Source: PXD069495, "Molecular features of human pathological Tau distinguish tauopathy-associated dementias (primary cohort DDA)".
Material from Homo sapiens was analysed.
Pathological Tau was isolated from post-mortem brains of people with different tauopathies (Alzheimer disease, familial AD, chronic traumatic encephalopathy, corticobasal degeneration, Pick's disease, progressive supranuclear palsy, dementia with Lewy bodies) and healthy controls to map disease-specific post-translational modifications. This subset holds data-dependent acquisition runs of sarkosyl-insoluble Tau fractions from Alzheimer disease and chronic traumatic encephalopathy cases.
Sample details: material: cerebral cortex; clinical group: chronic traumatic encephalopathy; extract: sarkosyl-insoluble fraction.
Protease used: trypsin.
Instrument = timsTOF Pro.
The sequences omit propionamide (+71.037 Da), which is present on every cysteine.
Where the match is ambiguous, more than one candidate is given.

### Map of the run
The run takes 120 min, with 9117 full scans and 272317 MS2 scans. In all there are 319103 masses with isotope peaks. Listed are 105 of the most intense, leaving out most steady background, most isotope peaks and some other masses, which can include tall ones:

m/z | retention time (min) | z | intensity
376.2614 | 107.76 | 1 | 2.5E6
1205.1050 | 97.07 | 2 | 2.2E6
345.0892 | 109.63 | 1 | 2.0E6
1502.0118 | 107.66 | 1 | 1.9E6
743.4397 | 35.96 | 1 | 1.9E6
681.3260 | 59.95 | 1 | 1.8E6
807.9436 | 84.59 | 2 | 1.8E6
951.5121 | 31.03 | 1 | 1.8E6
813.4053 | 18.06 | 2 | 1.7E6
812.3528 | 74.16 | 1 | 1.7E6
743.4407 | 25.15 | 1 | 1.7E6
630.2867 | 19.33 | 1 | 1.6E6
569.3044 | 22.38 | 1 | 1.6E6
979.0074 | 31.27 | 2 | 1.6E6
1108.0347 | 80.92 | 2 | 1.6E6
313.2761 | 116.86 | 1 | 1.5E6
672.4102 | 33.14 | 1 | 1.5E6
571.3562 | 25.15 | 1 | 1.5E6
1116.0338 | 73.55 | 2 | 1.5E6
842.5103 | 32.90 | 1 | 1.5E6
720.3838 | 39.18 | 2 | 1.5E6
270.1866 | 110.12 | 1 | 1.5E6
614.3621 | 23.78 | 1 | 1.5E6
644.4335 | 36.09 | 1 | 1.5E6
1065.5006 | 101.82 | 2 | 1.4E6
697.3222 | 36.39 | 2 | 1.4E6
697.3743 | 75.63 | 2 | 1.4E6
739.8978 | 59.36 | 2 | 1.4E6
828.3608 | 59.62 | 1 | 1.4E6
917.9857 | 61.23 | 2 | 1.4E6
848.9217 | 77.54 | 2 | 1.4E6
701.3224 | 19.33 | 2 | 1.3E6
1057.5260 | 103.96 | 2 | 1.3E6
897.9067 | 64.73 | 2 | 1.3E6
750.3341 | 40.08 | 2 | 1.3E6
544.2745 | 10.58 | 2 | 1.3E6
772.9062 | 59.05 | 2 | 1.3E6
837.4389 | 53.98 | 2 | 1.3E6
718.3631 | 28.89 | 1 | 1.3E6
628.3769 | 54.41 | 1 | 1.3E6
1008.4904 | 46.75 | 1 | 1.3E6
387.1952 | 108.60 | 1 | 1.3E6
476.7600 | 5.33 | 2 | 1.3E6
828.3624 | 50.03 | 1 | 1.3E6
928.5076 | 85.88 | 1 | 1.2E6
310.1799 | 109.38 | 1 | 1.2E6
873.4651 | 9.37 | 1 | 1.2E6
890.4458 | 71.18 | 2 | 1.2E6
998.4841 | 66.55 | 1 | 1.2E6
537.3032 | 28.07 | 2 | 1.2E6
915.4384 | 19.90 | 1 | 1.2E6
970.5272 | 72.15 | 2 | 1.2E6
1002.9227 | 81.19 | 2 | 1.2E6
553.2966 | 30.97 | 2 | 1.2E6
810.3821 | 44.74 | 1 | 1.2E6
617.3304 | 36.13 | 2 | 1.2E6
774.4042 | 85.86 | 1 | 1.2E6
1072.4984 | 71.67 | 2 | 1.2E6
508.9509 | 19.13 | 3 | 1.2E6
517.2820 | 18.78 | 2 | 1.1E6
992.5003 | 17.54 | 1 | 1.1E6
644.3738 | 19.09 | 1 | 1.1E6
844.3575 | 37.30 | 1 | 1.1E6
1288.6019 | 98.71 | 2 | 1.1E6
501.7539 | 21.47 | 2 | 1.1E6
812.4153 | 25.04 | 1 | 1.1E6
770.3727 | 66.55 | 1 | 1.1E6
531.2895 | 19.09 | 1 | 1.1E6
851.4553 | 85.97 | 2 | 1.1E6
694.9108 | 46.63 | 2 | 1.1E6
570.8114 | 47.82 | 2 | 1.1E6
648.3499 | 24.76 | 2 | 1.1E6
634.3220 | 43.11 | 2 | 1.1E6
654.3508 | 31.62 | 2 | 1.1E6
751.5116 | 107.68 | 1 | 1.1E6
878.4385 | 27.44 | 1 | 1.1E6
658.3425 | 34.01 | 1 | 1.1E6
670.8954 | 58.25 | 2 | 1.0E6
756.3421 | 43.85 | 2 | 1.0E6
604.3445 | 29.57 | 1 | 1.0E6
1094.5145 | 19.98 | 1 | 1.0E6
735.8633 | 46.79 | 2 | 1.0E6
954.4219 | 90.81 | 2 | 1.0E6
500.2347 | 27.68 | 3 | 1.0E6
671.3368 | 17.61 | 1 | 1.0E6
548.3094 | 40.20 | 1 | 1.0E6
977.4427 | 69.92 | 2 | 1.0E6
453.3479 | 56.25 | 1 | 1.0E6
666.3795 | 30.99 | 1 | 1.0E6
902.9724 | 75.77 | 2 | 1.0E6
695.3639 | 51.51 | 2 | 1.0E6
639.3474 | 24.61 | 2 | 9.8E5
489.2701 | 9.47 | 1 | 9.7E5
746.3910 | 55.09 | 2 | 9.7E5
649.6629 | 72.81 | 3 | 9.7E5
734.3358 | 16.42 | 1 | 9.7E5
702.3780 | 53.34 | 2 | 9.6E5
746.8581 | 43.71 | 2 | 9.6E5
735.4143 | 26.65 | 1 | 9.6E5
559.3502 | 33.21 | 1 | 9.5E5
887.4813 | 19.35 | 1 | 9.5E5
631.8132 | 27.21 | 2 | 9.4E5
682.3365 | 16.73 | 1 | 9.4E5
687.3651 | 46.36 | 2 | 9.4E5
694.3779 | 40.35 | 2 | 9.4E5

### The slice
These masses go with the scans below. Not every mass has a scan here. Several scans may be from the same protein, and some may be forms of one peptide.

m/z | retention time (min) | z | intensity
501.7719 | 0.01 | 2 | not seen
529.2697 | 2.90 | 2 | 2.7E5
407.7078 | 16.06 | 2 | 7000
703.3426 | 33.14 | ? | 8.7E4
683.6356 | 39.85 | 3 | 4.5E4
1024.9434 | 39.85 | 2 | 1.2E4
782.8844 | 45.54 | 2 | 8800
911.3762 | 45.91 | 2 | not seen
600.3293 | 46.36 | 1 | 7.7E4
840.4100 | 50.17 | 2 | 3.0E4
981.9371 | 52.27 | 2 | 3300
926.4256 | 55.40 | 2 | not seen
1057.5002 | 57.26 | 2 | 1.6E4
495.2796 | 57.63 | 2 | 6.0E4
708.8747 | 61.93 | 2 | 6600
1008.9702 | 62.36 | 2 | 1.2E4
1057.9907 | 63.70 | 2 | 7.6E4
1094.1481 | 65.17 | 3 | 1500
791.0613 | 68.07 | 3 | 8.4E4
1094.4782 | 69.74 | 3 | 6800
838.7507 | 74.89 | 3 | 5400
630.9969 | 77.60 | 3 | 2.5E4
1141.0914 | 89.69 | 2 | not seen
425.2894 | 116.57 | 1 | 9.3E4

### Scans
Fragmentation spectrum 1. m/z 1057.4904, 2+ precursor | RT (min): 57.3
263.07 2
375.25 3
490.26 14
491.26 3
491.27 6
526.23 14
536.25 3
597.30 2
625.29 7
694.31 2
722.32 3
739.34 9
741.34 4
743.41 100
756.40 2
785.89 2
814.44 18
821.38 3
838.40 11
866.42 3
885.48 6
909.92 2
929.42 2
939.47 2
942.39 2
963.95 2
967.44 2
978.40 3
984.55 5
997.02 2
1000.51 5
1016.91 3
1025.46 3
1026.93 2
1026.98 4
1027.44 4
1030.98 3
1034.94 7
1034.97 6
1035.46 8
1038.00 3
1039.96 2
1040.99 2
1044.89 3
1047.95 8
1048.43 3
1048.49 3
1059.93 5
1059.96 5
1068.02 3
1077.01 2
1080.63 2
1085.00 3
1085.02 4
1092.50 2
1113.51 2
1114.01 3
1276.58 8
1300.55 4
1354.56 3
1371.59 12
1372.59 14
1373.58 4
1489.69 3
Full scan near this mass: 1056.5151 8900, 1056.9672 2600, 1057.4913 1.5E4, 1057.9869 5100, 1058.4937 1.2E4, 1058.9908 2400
Candidate: (+27.99)-GQVGGDVNVEMDAAPGVDLSR 35%
Protein: Keratin, type I cytoskeletal 14 (KRT14, P02533) (or a close relative), a common contaminant, if the peptide is right
Peak labels:
y4 490.26
y7 743.41
y8 814.44
y9 885.48
y10 1000.51
b13 1300.55
b14 1371.59
b14-NH3 1354.56
parent-H2O++ 1048.49
b14 isotope 1372.59

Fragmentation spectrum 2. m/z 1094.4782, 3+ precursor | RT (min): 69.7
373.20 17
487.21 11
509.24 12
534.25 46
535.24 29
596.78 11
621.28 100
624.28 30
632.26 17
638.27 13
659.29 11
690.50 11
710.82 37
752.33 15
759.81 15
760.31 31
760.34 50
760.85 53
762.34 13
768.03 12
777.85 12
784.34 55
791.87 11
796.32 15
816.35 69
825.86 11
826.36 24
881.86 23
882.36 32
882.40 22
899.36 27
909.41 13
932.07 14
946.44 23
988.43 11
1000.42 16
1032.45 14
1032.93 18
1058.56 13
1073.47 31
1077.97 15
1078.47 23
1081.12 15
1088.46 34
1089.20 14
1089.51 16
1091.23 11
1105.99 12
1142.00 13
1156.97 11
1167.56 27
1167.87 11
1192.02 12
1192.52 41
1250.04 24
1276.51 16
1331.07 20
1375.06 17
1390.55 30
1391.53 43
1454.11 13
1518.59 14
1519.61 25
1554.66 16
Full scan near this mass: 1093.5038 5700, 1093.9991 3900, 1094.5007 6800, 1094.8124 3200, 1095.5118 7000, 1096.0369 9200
Candidate: VSQGHN(+0.98)GDLYFSNVMLQDM(+15.99)QTDYSCNAR 95%
Protein: Neurofascin (NFASC, O94856)
Peak labels:
y4 534.25
y5 621.28
y6 784.34
y7 899.36
y8 1000.42
y10++ 638.27
y11 1390.55
y12 1518.59
y12++ 759.81
y13++ 816.35
y14++ 881.86
y16++ 988.43
b5 509.24
b6 624.28
b8 796.32
b9 909.41
b13++ 710.82
b14++ 760.34
b15++ 825.86
b16++ 882.40
b17++ 946.44
b21++ 1192.02
b23++ 1331.07
parent-H2O+++ 1088.46
y14++ isotope 882.36

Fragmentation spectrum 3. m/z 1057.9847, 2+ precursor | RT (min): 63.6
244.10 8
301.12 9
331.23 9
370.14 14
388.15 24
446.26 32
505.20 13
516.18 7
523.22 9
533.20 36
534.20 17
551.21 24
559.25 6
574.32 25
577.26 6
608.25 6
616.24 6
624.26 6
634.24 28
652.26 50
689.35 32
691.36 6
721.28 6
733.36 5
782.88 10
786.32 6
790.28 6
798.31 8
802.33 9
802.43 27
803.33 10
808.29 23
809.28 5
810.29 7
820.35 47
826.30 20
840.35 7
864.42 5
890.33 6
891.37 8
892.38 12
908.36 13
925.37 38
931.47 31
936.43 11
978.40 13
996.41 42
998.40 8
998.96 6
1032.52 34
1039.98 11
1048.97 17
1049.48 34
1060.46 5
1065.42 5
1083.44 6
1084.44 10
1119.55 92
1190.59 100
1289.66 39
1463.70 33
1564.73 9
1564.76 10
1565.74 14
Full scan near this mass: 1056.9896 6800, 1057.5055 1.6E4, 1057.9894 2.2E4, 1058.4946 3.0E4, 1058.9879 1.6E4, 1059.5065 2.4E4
Candidate: DQGSYTCVASTELDQDLAK 99%
Protein: Neurofascin (NFASC, O94856)
Peak labels:
y3 331.23
y4 446.26
y5 574.32
y6 689.35
y7 802.43
y8 931.47
y9 1032.52
y10 1119.55
y11 1190.59
y12 1289.66
y13 1463.70
y14 1564.76
y14++ 782.88
y15++ 864.42
y17++ 936.43
b2 244.10
b3 301.12
b4 388.15
b5 551.21
b6 652.26
b7 826.30
b8 925.37
b9 996.41
b10 1083.44
b4-H2O 370.14
b5-H2O 533.20
b6-H2O 634.24
b7-H2O 808.29
b7-NH3 809.28
b8-NH3 908.36
b9-H2O 978.40
b10-H2O 1065.42
a5 523.22
a6 624.26
a7 798.31
parent-H2O++ 1048.97
parent-NH3++ 1049.48

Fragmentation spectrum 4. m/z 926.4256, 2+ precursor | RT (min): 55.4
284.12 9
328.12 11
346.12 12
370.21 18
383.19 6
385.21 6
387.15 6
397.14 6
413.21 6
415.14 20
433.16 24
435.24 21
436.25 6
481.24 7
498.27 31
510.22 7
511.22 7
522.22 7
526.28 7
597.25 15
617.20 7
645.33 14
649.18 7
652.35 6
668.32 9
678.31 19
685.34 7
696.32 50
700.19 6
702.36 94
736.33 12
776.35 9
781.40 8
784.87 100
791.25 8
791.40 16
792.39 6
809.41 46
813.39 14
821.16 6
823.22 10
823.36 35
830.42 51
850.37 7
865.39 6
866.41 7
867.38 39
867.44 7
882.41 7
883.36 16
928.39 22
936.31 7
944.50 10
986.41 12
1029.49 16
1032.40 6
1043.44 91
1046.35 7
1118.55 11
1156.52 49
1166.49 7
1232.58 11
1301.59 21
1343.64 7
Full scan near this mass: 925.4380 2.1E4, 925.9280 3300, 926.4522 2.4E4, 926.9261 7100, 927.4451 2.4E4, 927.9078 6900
Candidate: GPEPESVIGYSGEDYPR 98%
Protein: Neurofascin (NFASC, O94856)
Peak labels:
y3 435.24
y6 736.33
y7 823.36
y8 986.41
y9 1043.44
y9++ 522.22
y10 1156.52
y14++ 784.87
b3 284.12
b5 510.22
b6 597.25
b7 696.32
b8 809.41
b9 866.41
b10 1029.49
y14-NH3++ 776.35
b7-H2O 678.31
b8-H2O 791.40
a8 781.40

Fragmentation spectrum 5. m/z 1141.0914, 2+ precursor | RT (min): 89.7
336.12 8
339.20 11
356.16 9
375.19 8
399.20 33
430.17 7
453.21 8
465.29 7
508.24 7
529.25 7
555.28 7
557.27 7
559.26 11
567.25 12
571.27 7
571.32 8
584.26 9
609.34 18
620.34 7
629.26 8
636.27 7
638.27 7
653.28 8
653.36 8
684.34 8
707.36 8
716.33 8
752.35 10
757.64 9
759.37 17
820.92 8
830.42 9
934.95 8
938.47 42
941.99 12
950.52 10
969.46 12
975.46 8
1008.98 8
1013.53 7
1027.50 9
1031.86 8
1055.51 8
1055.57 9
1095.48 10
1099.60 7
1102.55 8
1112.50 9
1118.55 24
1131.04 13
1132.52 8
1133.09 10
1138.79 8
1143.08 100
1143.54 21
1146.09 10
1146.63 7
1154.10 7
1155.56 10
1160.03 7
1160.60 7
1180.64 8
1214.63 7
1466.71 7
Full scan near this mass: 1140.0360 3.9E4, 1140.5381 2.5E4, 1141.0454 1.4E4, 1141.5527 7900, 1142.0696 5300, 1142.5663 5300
Candidate: AQAQPIQ(+0.98)LTDLYPGMTYTLR 50%; AQAQPIQLTDLYPGMTYTLR with an M+1 precursor 15%
The extra dalton could be deamidation or an isotope peak.
Protein: Neurofascin (NFASC, O94856), if the peptide is right
Peak labels for the leading candidate:
y5 653.36
y8 938.47
y10 1214.63
y16++ 941.99
b4 399.20
b6 609.34
b11 1180.64

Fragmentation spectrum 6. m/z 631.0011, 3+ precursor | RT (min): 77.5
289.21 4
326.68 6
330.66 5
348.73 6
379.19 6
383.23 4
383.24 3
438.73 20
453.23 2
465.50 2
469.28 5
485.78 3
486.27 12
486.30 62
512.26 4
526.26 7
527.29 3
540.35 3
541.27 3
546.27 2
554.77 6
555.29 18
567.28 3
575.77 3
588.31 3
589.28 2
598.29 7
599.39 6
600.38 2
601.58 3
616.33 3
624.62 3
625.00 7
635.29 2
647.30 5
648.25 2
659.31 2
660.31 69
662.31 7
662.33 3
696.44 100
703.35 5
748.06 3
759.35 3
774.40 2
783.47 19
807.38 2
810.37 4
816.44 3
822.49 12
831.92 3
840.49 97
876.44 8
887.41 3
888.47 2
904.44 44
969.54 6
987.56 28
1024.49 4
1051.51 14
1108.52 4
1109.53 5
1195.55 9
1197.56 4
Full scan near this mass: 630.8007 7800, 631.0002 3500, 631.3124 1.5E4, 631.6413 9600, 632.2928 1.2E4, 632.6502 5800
Candidate: TRLDCPFFGSPIPTLR 99%
Protein: Neurofascin (NFASC, O94856)
Peak labels:
y4 486.30
y5 599.39
y6 696.44
y6++ 348.73
y7 783.47
y8 840.49
y9 987.56
y11++ 616.33
b4 486.27
b5 660.31
b5++ 330.66
b6++ 379.19
b7 904.44
b8 1051.51
b8++ 526.26
b9 1108.52
b9++ 554.77
b10 1195.55
b10++ 598.29
b12++ 703.35
y4-NH3 469.28
y7-H2O++ 383.23
y8-H2O 822.49
y9-H2O 969.54
b7-NH3 887.41
b10-H2O++ 589.28
a7 876.44
parent-H2O+++ 625.00
b9 isotope 1109.53

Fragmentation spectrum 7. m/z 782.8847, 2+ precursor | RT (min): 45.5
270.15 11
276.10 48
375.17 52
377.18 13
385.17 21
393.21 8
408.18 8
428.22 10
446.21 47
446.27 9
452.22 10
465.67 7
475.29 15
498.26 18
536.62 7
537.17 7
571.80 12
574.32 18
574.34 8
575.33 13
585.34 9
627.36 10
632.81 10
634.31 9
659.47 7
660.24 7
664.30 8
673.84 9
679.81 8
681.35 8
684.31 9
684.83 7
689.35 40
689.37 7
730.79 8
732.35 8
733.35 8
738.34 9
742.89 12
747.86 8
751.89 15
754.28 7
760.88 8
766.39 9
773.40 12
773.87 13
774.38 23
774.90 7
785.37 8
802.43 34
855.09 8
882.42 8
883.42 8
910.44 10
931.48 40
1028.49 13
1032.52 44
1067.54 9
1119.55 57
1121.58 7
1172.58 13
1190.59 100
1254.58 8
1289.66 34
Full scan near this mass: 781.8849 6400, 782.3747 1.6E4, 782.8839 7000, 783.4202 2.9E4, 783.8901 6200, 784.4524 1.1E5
Against scan 3, this peptide measures about 550.20 Da lighter. Recurring here: scan 3's y5, y6, y7, y8, y9, y10, y11 and y12. Moved by the same mass: that scan's b7 to 276.10 (b2 here), b8 to 375.17 (b3 here), b9 to 446.21 (b4 here).
Candidate: TCVASTELDQDLAK 99%
Protein: Neurofascin (NFASC, O94856)
Peak labels:
y5 574.32
y6 689.35
y7 802.43
y8 931.48
y9 1032.52
y10 1119.55
y11 1190.59
y12 1289.66
y13++ 732.35
b2 276.10
b3 375.17
b4 446.21
y7-NH3++ 393.21
y11-H2O 1172.58
parent-H2O++ 773.87
int(QDLA) 428.22
parent-H2O++ isotope 774.38

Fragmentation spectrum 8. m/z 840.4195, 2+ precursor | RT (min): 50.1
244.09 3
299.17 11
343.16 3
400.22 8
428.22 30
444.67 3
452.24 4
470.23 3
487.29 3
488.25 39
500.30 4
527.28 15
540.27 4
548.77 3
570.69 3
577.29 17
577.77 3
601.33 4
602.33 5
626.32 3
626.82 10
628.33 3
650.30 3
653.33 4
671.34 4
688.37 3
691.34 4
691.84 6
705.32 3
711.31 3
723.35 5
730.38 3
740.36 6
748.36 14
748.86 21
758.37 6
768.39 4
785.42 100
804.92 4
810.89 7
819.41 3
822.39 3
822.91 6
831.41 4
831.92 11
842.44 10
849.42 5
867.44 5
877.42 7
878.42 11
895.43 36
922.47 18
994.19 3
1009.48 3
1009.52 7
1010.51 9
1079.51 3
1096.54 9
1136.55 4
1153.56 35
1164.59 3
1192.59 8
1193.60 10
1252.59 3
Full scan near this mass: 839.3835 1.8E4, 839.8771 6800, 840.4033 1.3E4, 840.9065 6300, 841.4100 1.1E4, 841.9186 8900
Candidate: AINEVGSSHPSLPSER 99%
Protein: Neurofascin (NFASC, O94856)
Peak labels:
y4 488.25
y5 601.33
y6 688.37
y7 785.42
y8 922.47
y9 1009.52
y10 1096.54
y10++ 548.77
y11 1153.56
y11++ 577.29
y12++ 626.82
y13++ 691.34
y14++ 748.36
b3 299.17
b4 428.22
b5 527.28
b7 671.34
b8 758.37
b9 895.43
b11 1079.51
b11++ 540.27
b12 1192.59
y7-NH3 768.39
y11-NH3 1136.55
b7-H2O 653.33
b8-H2O 740.36
b9-H2O 877.42
a4 400.22
a9 867.44
parent-H2O++ 831.41
parent-NH3++ 831.92
int(NE) 244.09
int(NEV) 343.16
y13++ isotope 691.84
y14++ isotope 748.86
b12 isotope 1193.60

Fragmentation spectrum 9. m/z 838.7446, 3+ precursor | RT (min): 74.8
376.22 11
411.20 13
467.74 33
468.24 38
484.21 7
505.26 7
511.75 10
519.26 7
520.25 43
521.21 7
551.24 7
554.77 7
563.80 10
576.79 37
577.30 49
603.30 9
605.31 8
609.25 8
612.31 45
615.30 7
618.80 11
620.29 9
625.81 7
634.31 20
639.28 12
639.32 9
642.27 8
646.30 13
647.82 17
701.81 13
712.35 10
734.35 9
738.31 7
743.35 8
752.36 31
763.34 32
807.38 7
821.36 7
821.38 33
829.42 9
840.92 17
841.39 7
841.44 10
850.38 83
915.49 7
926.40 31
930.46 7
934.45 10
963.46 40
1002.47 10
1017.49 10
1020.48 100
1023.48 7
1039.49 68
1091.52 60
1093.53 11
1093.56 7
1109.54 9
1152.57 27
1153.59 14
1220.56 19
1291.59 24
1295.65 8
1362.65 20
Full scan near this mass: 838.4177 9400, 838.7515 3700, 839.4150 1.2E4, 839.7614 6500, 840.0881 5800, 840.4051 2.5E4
Candidate: HPDSTTLCLIAAEAGLSEEETQK 99%
Protein: Homeodomain-only protein (HOPX, Q9BPY8)
Peak labels:
y3 376.22
y4 505.26
y5 634.31
y6 763.34
y7 850.38
y8 963.46
y9 1020.48
y10 1091.52
y11 1220.56
y12 1291.59
y12++ 646.30
y13 1362.65
b6 639.28
b7 752.36
b8 926.40
b9 1039.49
b9++ 520.25
b10 1152.57
b10++ 576.79
b11++ 612.31
b12++ 647.82
b13++ 712.35
y9-H2O 1002.47
b7-H2O 734.35
b11-H2O++ 603.30
int(PDSTTL) 615.30

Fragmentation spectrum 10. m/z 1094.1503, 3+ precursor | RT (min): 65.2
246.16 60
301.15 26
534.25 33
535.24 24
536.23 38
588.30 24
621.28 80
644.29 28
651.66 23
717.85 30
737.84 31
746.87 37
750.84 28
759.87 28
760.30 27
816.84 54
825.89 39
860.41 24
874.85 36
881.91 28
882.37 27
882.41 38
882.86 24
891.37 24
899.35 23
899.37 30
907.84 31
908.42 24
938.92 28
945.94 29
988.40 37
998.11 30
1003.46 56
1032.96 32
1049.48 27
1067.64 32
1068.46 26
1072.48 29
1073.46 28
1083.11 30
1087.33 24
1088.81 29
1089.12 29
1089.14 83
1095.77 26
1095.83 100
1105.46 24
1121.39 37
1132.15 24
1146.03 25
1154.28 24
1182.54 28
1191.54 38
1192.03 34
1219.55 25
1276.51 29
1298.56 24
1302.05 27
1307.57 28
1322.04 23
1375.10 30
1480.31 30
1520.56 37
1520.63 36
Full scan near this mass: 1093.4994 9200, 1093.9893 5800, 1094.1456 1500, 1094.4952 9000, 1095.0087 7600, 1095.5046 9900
Compared with scan 2, this peptide measures about 0.98 Da lighter. Recurring here: that scan's y4, y5 and y7. Shifted by that mass, divided by the ion's charge: that scan's b9 to 908.42, b14++ to 759.87, b16++ to 881.91, b17++ to 945.94, b21++ to 1191.54.
Candidate: VSQGHNGDLYFSNVMLQDM(+15.99)QTDYSCNAR 90%
Protein: Neurofascin (NFASC, O94856)
Peak labels:
y2 246.16
y4 534.25
y5 621.28
y7 899.37
y16++ 988.40
y18++ 1105.46
b9 908.42
b14++ 759.87
b16++ 881.91
b17++ 945.94
b18++ 1003.46
b21++ 1191.54
b12-H2O++ 644.29
b14-H2O++ 750.84
b15-NH3++ 816.84
b19-NH3++ 1068.46
b21-H2O++ 1182.54
b23-NH3++ 1322.04
int(SNV) 301.15
b16++ isotope 882.41

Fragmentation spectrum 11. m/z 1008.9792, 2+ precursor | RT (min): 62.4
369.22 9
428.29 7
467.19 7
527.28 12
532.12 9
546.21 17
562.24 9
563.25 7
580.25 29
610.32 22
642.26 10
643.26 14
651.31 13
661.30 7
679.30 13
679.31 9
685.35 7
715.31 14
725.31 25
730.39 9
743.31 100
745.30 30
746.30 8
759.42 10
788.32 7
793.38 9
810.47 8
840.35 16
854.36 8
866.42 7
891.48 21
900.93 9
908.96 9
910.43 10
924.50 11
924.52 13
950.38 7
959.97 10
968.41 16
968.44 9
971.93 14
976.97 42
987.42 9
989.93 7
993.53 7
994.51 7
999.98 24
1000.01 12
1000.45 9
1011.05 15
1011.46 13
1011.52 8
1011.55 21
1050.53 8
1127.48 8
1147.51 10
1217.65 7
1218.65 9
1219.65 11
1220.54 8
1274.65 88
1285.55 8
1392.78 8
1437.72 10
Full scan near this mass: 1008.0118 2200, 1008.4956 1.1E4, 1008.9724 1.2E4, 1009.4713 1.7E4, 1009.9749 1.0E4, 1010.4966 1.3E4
Candidate: TPSFM(+15.99)YPQGTASSQMVLR 90%
Protein: Neurofascin (NFASC, O94856)
Peak labels:
y8 891.48
y12 1274.65
y13 1437.72
y15++ 866.42
b5 580.25
b6 743.31
b7 840.35
b8 968.41
y16-H2O++ 900.93
b5-H2O 562.24
b6-CH4SO 679.31
b6-H2O 725.31
parent-H2O++ 999.98
parent-NH3++ 1000.45
int(PSFM(+15.99)Y) 642.26

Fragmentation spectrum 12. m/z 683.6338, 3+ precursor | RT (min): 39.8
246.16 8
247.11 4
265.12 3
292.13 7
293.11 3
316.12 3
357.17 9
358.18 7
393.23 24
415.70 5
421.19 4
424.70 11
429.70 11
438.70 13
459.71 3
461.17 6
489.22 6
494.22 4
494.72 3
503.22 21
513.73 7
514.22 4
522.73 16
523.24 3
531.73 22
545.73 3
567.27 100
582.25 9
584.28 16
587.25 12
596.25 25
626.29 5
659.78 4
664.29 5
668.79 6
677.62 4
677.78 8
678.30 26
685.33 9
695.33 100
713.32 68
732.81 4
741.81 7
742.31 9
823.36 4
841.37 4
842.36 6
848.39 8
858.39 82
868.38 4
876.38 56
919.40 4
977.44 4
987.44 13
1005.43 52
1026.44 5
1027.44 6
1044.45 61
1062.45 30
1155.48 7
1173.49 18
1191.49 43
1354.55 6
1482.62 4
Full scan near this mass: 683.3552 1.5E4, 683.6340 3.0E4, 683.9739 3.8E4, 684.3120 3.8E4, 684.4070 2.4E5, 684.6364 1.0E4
Candidate: SGGRPEEYEGEYQCFAR 99%
Protein: Neurofascin (NFASC, O94856)
Peak labels:
y2 246.16
y3 393.23
y4 567.27
y5 695.33
y6 858.39
y6++ 429.70
y7 987.44
y7++ 494.22
y8 1044.45
y8++ 522.73
y9 1173.49
y9++ 587.25
y10++ 668.79
b4 358.18
b6 584.28
b7 713.32
b7++ 357.17
b8 876.38
b8++ 438.70
b9 1005.43
b9++ 503.22
b10 1062.45
b10++ 531.73
b11 1191.49
b11++ 596.25
b12 1354.55
b12++ 677.78
b13 1482.62
b13++ 741.81
y5-NH3 678.30
y6-NH3 841.37
y6-NH3++ 421.19
y8-H2O 1026.44
y8-NH3 1027.44
y8-H2O++ 513.73
y8-NH3++ 514.22
y9-H2O 1155.48
y10-H2O++ 659.78
b13-H2O++ 732.81
a7 685.33
a8 848.39
parent-H2O+++ 677.62
int(EY-CO) 265.12
int(YQ) 292.13
int(EY) 293.11
b13++ isotope 742.31

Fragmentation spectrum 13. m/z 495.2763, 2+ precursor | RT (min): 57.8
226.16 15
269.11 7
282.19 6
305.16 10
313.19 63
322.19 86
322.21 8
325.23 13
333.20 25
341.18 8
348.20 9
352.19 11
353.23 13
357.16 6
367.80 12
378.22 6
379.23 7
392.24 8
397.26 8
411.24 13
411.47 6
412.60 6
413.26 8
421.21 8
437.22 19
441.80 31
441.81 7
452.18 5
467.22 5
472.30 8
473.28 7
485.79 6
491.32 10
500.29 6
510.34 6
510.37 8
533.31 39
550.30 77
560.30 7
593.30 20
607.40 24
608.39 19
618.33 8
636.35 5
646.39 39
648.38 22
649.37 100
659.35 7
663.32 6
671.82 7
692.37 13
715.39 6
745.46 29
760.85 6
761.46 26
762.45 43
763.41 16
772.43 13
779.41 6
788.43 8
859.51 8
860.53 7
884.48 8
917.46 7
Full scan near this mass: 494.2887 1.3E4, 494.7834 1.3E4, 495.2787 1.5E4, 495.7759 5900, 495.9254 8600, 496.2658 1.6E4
Candidate: SGT(-18.01)LVIDFR 50%; S(-18.01)GTLVIDFR 40%
Same sequence; the site is what is uncertain.
Protein: Neurofascin (NFASC, O94856)
Peak labels for the leading candidate:
y2 322.19
y3 437.22
y4 550.30
y5 649.37
y6 762.45
b4 341.18
y2-NH3 305.16
a4 313.19

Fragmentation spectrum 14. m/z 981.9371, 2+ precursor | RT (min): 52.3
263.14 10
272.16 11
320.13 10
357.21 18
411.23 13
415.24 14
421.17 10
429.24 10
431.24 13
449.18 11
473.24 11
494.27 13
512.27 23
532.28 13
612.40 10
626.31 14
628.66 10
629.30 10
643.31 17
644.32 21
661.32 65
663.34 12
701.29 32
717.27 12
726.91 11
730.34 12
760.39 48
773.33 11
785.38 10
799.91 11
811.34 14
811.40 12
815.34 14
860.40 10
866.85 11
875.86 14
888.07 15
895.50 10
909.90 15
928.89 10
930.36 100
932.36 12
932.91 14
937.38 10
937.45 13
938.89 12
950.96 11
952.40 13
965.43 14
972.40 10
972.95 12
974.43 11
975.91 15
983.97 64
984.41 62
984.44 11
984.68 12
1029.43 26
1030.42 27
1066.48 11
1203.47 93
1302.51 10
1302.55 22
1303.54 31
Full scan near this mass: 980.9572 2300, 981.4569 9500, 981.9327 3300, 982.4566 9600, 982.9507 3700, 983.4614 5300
Candidate: VLESTMVCVDNSEYM(+15.99)R 99%
Protein: 26S proteasome non-ATPase regulatory subunit 4 (PSMD4, P55036)
Peak labels:
y5 701.29
y6 815.34
y7 930.36
y8 1029.43
y9 1203.47
y10 1302.55
y13++ 811.34
y14++ 875.86
b4 429.24
b6 661.32
b7 760.39
y8-CH4SO 965.43
y14-H2O++ 866.85
b4-H2O 411.23
b5-H2O 512.27
b6-H2O 643.31

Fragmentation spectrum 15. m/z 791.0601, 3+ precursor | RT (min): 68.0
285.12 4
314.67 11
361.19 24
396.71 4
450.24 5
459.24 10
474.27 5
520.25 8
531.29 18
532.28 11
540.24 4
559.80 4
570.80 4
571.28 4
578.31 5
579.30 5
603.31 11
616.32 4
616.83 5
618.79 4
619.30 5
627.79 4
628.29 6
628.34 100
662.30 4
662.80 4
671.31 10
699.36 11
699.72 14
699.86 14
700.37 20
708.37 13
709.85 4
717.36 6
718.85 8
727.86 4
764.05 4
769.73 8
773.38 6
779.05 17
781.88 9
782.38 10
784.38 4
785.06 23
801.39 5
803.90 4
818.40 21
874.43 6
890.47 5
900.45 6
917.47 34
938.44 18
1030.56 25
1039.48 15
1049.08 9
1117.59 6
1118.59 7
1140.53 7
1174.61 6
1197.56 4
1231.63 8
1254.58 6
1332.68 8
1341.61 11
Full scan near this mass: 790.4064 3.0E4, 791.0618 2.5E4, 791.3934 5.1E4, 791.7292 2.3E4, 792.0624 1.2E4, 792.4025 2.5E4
Candidate: RAFYREACEGSHGPIPQEPR 60%
Protein: Isoform 4 of Polyunsaturated fatty acid 5-lipoxygenase (ALOX5, P09917-4), if the peptide is right
Peak labels:
y9 1030.56
y10 1117.59
y11 1174.61
b9 1197.56
b10 1254.58
b10++ 627.79
b11 1341.61
b11++ 671.31
b10-H2O++ 618.79
b11-H2O++ 662.30
b11-NH3++ 662.80
parent-H2O+++ 785.06
b10++ isotope 628.29
y10 isotope 1118.59

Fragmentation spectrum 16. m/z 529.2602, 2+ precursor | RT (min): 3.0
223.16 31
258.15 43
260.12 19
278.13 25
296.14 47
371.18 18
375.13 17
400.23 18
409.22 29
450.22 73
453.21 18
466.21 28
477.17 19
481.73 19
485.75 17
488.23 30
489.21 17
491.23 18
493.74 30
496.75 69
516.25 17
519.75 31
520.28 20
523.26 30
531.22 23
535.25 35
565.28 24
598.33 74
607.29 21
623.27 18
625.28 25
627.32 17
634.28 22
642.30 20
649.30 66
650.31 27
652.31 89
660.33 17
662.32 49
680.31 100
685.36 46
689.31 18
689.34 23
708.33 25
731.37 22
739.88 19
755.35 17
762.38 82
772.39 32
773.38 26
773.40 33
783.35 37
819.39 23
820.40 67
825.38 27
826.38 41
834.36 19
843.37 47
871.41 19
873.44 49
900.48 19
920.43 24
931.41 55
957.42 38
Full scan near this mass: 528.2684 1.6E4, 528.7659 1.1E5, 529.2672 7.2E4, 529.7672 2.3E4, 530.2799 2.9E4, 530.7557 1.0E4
Candidate: ASHINEMQK 99%
Protein: Rho guanine nucleotide exchange factor TIAM2 (TIAM2, Q8IVF5) (or a close relative)
Peak labels:
y4 535.25
y5 649.30
y6 762.38
y7++ 450.22
y8++ 493.74
b3 296.14
b4 409.22
b5 523.26
b6 652.31
b7 783.35
y2-NH3 258.15
b3-H2O 278.13
a7 755.35
int(NEM) 375.13

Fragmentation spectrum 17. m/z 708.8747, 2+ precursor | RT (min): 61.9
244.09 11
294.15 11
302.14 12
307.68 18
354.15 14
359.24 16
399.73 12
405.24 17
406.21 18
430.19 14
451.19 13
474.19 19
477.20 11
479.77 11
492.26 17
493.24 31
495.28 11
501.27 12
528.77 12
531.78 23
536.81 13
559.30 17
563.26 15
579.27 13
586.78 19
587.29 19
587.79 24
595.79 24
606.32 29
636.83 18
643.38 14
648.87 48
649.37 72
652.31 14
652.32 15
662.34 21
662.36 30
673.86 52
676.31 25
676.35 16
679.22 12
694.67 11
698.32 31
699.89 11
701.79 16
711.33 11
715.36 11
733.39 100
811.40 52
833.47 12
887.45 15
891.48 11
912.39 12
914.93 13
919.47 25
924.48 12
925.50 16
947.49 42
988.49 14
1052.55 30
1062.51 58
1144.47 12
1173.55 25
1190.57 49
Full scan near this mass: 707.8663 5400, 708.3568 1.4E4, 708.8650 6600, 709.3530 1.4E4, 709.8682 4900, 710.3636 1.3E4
Candidate: ILQDDVACDIIK 99%
Protein: KRR1 small subunit processome component homolog (KRR1, Q13601)
Peak labels:
y5 662.36
y6 733.39
y8 947.49
y9 1062.51
y10 1190.57
y10++ 595.79
y11++ 652.32
y10-NH3 1173.55
y10-H2O++ 586.78
y10-H2O++ isotope 587.29
y10-H2O++ 2nd isotope 587.79

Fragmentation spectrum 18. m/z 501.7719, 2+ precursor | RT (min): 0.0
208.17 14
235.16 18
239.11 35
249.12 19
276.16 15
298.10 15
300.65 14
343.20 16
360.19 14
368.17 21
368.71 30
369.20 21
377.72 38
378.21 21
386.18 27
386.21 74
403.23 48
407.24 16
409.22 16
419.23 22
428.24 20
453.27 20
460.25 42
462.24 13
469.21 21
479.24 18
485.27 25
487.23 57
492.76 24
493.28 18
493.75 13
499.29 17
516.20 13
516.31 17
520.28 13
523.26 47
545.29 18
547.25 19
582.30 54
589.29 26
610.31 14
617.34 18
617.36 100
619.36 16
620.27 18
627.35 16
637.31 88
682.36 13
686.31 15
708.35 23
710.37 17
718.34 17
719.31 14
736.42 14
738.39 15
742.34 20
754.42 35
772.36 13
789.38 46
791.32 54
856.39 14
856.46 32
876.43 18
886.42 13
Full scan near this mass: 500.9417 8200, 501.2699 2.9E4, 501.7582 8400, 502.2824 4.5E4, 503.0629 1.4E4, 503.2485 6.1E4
Candidate: FTHTIQQK 98%
Protein: Neurofascin (NFASC, O94856)
Peak labels:
y3 403.23
y4 516.31
y5 617.36
y6 754.42
y6++ 377.72
y7++ 428.24
b2 249.12
b3 386.18
b4 487.23
y3-NH3 386.21
y4-NH3 499.29
y6-H2O 736.42
y6-H2O++ 368.71
y6-NH3++ 369.20
y7-H2O++ 419.23
b3-H2O 368.17
b4-H2O 469.21
b5-H2O 582.30
b6-H2O 710.37
parent-H2O++ 492.76
int(TH) 239.11

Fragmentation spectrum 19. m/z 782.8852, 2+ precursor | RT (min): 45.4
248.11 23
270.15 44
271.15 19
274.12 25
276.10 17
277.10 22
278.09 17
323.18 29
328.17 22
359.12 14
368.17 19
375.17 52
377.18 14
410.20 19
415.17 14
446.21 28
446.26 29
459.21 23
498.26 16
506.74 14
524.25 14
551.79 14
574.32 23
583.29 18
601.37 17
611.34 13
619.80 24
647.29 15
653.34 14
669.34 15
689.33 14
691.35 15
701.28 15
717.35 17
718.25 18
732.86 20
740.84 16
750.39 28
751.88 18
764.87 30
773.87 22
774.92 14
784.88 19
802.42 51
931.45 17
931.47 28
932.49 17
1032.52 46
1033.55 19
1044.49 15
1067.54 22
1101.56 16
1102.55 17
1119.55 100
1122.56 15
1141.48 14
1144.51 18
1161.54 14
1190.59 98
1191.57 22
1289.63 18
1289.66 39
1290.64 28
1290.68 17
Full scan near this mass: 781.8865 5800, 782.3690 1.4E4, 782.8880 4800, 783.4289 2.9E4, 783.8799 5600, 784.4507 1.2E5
Same precursor as scan 7 and at about the same time. The peaks in common include scan 7's y5, y6, y7, y8, y9, y10, y11 and y12.
Candidate: TCVASTELDQDLAK 99%
Protein: Neurofascin (NFASC, O94856)
Peak labels:
y4 446.26
y5 574.32
y6 689.33
y7 802.42
y8 931.47
y9 1032.52
y10 1119.55
y11 1190.59
y12 1289.66
b2 276.10
b3 375.17
b4 446.21
y10-H2O 1101.56
y10-NH3 1102.55
a2 248.11
parent-H2O++ 773.87
int(CV) 274.12
int(DQD) 359.12

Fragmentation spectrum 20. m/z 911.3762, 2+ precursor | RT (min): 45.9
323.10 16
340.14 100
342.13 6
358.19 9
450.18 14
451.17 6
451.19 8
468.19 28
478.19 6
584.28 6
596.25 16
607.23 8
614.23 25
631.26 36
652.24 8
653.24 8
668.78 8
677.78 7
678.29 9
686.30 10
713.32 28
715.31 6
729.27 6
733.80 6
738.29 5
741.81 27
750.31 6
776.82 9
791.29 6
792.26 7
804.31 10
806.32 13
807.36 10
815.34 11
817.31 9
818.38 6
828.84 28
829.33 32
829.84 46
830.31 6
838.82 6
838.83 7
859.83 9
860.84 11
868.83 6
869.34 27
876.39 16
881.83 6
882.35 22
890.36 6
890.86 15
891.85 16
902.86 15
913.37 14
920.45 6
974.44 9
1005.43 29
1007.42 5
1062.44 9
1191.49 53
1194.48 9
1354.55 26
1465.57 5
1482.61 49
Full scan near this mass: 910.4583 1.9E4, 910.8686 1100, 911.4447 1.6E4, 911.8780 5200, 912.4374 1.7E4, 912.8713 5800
Compared with scan 12, this peptide measures about 227.14 Da lighter. Recurring here: that scan's b9, b10, b11, b11++, b12, b12++, b13 and b13++. Moved by the same mass: that scan's y4 to 340.14 (y2 here), y5 to 468.19 (y3 here), y6 to 631.26 (y4 here), y8 to 817.31 (y6 here).
Candidate: SGGRPEEYEGEYQCF 99%
Protein: Neurofascin (NFASC, O94856)
Peak labels:
y2 340.14
y3 468.19
y4 631.26
y6 817.31
b6 584.28
b7 713.32
b8 876.39
b9 1005.43
b10 1062.44
b11 1191.49
b11++ 596.25
b12 1354.55
b12++ 677.78
b13 1482.61
b13++ 741.81
b14++ 828.84
y3-H2O 450.18
y3-NH3 451.17
y4-NH3 614.23
b12-H2O++ 668.78
b13-NH3 1465.57
parent-NH3++ 902.86
int(GEYQ) 478.19

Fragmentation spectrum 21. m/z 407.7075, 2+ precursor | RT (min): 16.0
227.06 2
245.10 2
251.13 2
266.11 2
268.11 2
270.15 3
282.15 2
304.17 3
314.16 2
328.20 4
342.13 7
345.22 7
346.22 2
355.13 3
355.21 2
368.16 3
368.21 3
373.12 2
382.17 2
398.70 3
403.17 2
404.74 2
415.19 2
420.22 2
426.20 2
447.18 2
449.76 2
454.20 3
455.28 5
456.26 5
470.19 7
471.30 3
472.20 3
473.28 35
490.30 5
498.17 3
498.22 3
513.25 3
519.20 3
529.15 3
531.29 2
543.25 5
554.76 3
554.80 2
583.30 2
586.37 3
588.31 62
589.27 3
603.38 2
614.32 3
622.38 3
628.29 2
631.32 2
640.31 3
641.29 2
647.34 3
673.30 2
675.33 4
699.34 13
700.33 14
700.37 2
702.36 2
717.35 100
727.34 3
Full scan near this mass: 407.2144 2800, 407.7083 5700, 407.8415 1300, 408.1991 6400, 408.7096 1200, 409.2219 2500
Candidate: PEDQVAR 95%
Protein: Neurofascin (NFASC, O94856)
Peak labels:
y3 345.22
y4 473.28
y5 588.31
y6 717.35
b3 342.13
b4 470.19
y3-NH3 328.20
y4-H2O 455.28
y4-NH3 456.26
y6-H2O 699.34
y6-NH3 700.33
int(EDQV) 472.20

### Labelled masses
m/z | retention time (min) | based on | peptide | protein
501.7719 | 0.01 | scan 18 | FTHTIQQK | NFASC
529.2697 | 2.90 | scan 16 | ASHINEMQK | TIAM2 (or a close relative)
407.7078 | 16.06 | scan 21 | PEDQVAR | NFASC
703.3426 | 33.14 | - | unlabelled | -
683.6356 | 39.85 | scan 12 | SGGRPEEYEGEYQCFAR | NFASC
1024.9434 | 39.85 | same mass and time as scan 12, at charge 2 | SGGRPEEYEGEYQCFAR | NFASC
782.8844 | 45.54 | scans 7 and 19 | TCVASTELDQDLAK | NFASC
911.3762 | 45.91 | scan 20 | SGGRPEEYEGEYQCF | NFASC
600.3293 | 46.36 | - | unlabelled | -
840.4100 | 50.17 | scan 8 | AINEVGSSHPSLPSER | NFASC
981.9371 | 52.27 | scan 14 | VLESTMVCVDNSEYM(+15.99)R | PSMD4
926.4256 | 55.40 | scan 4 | GPEPESVIGYSGEDYPR | NFASC
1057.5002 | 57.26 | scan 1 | (+27.99)-GQVGGDVNVEMDAAPGVDLSR (only a guess) | KRT14 (or a close relative), a contaminant, if the peptide is right
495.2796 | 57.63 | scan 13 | SGT(-18.01)LVIDFR (site uncertain) | NFASC
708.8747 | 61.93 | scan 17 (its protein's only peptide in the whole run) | ILQDDVACDIIK | KRR1 (rests on one peptide)
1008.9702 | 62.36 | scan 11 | TPSFM(+15.99)YPQGTASSQMVLR | NFASC
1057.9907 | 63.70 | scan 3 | DQGSYTCVASTELDQDLAK | NFASC
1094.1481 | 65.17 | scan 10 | VSQGHNGDLYFSNVMLQDM(+15.99)QTDYSCNAR | NFASC
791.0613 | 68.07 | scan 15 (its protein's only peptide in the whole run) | RAFYREACEGSHGPIPQEPR (uncertain) | ALOX5, if the peptide is right (rests on one peptide)
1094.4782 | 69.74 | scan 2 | VSQGHN(+0.98)GDLYFSNVMLQDM(+15.99)QTDYSCNAR | NFASC
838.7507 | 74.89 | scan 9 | HPDSTTLCLIAAEAGLSEEETQK | HOPX
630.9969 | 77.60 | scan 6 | TRLDCPFFGSPIPTLR | NFASC
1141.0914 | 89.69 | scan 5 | AQAQPIQ(+0.98)LTDLYPGMTYTLR (uncertain) | NFASC, if the peptide is right
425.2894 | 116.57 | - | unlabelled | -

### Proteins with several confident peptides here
- Scans 2, 3, 4, 6, 7, 8, 10, 11, 12, 13, 18, 19, 20 and 21: 12 peptides of Neurofascin (NFASC, O94856). These scans cover residues 96-121, 189-216, 219-226, 243-260, 448-463, 528-534, 586-604, 704-719 and 810-826 of its 1347 residues. Scan 5 may belong here too.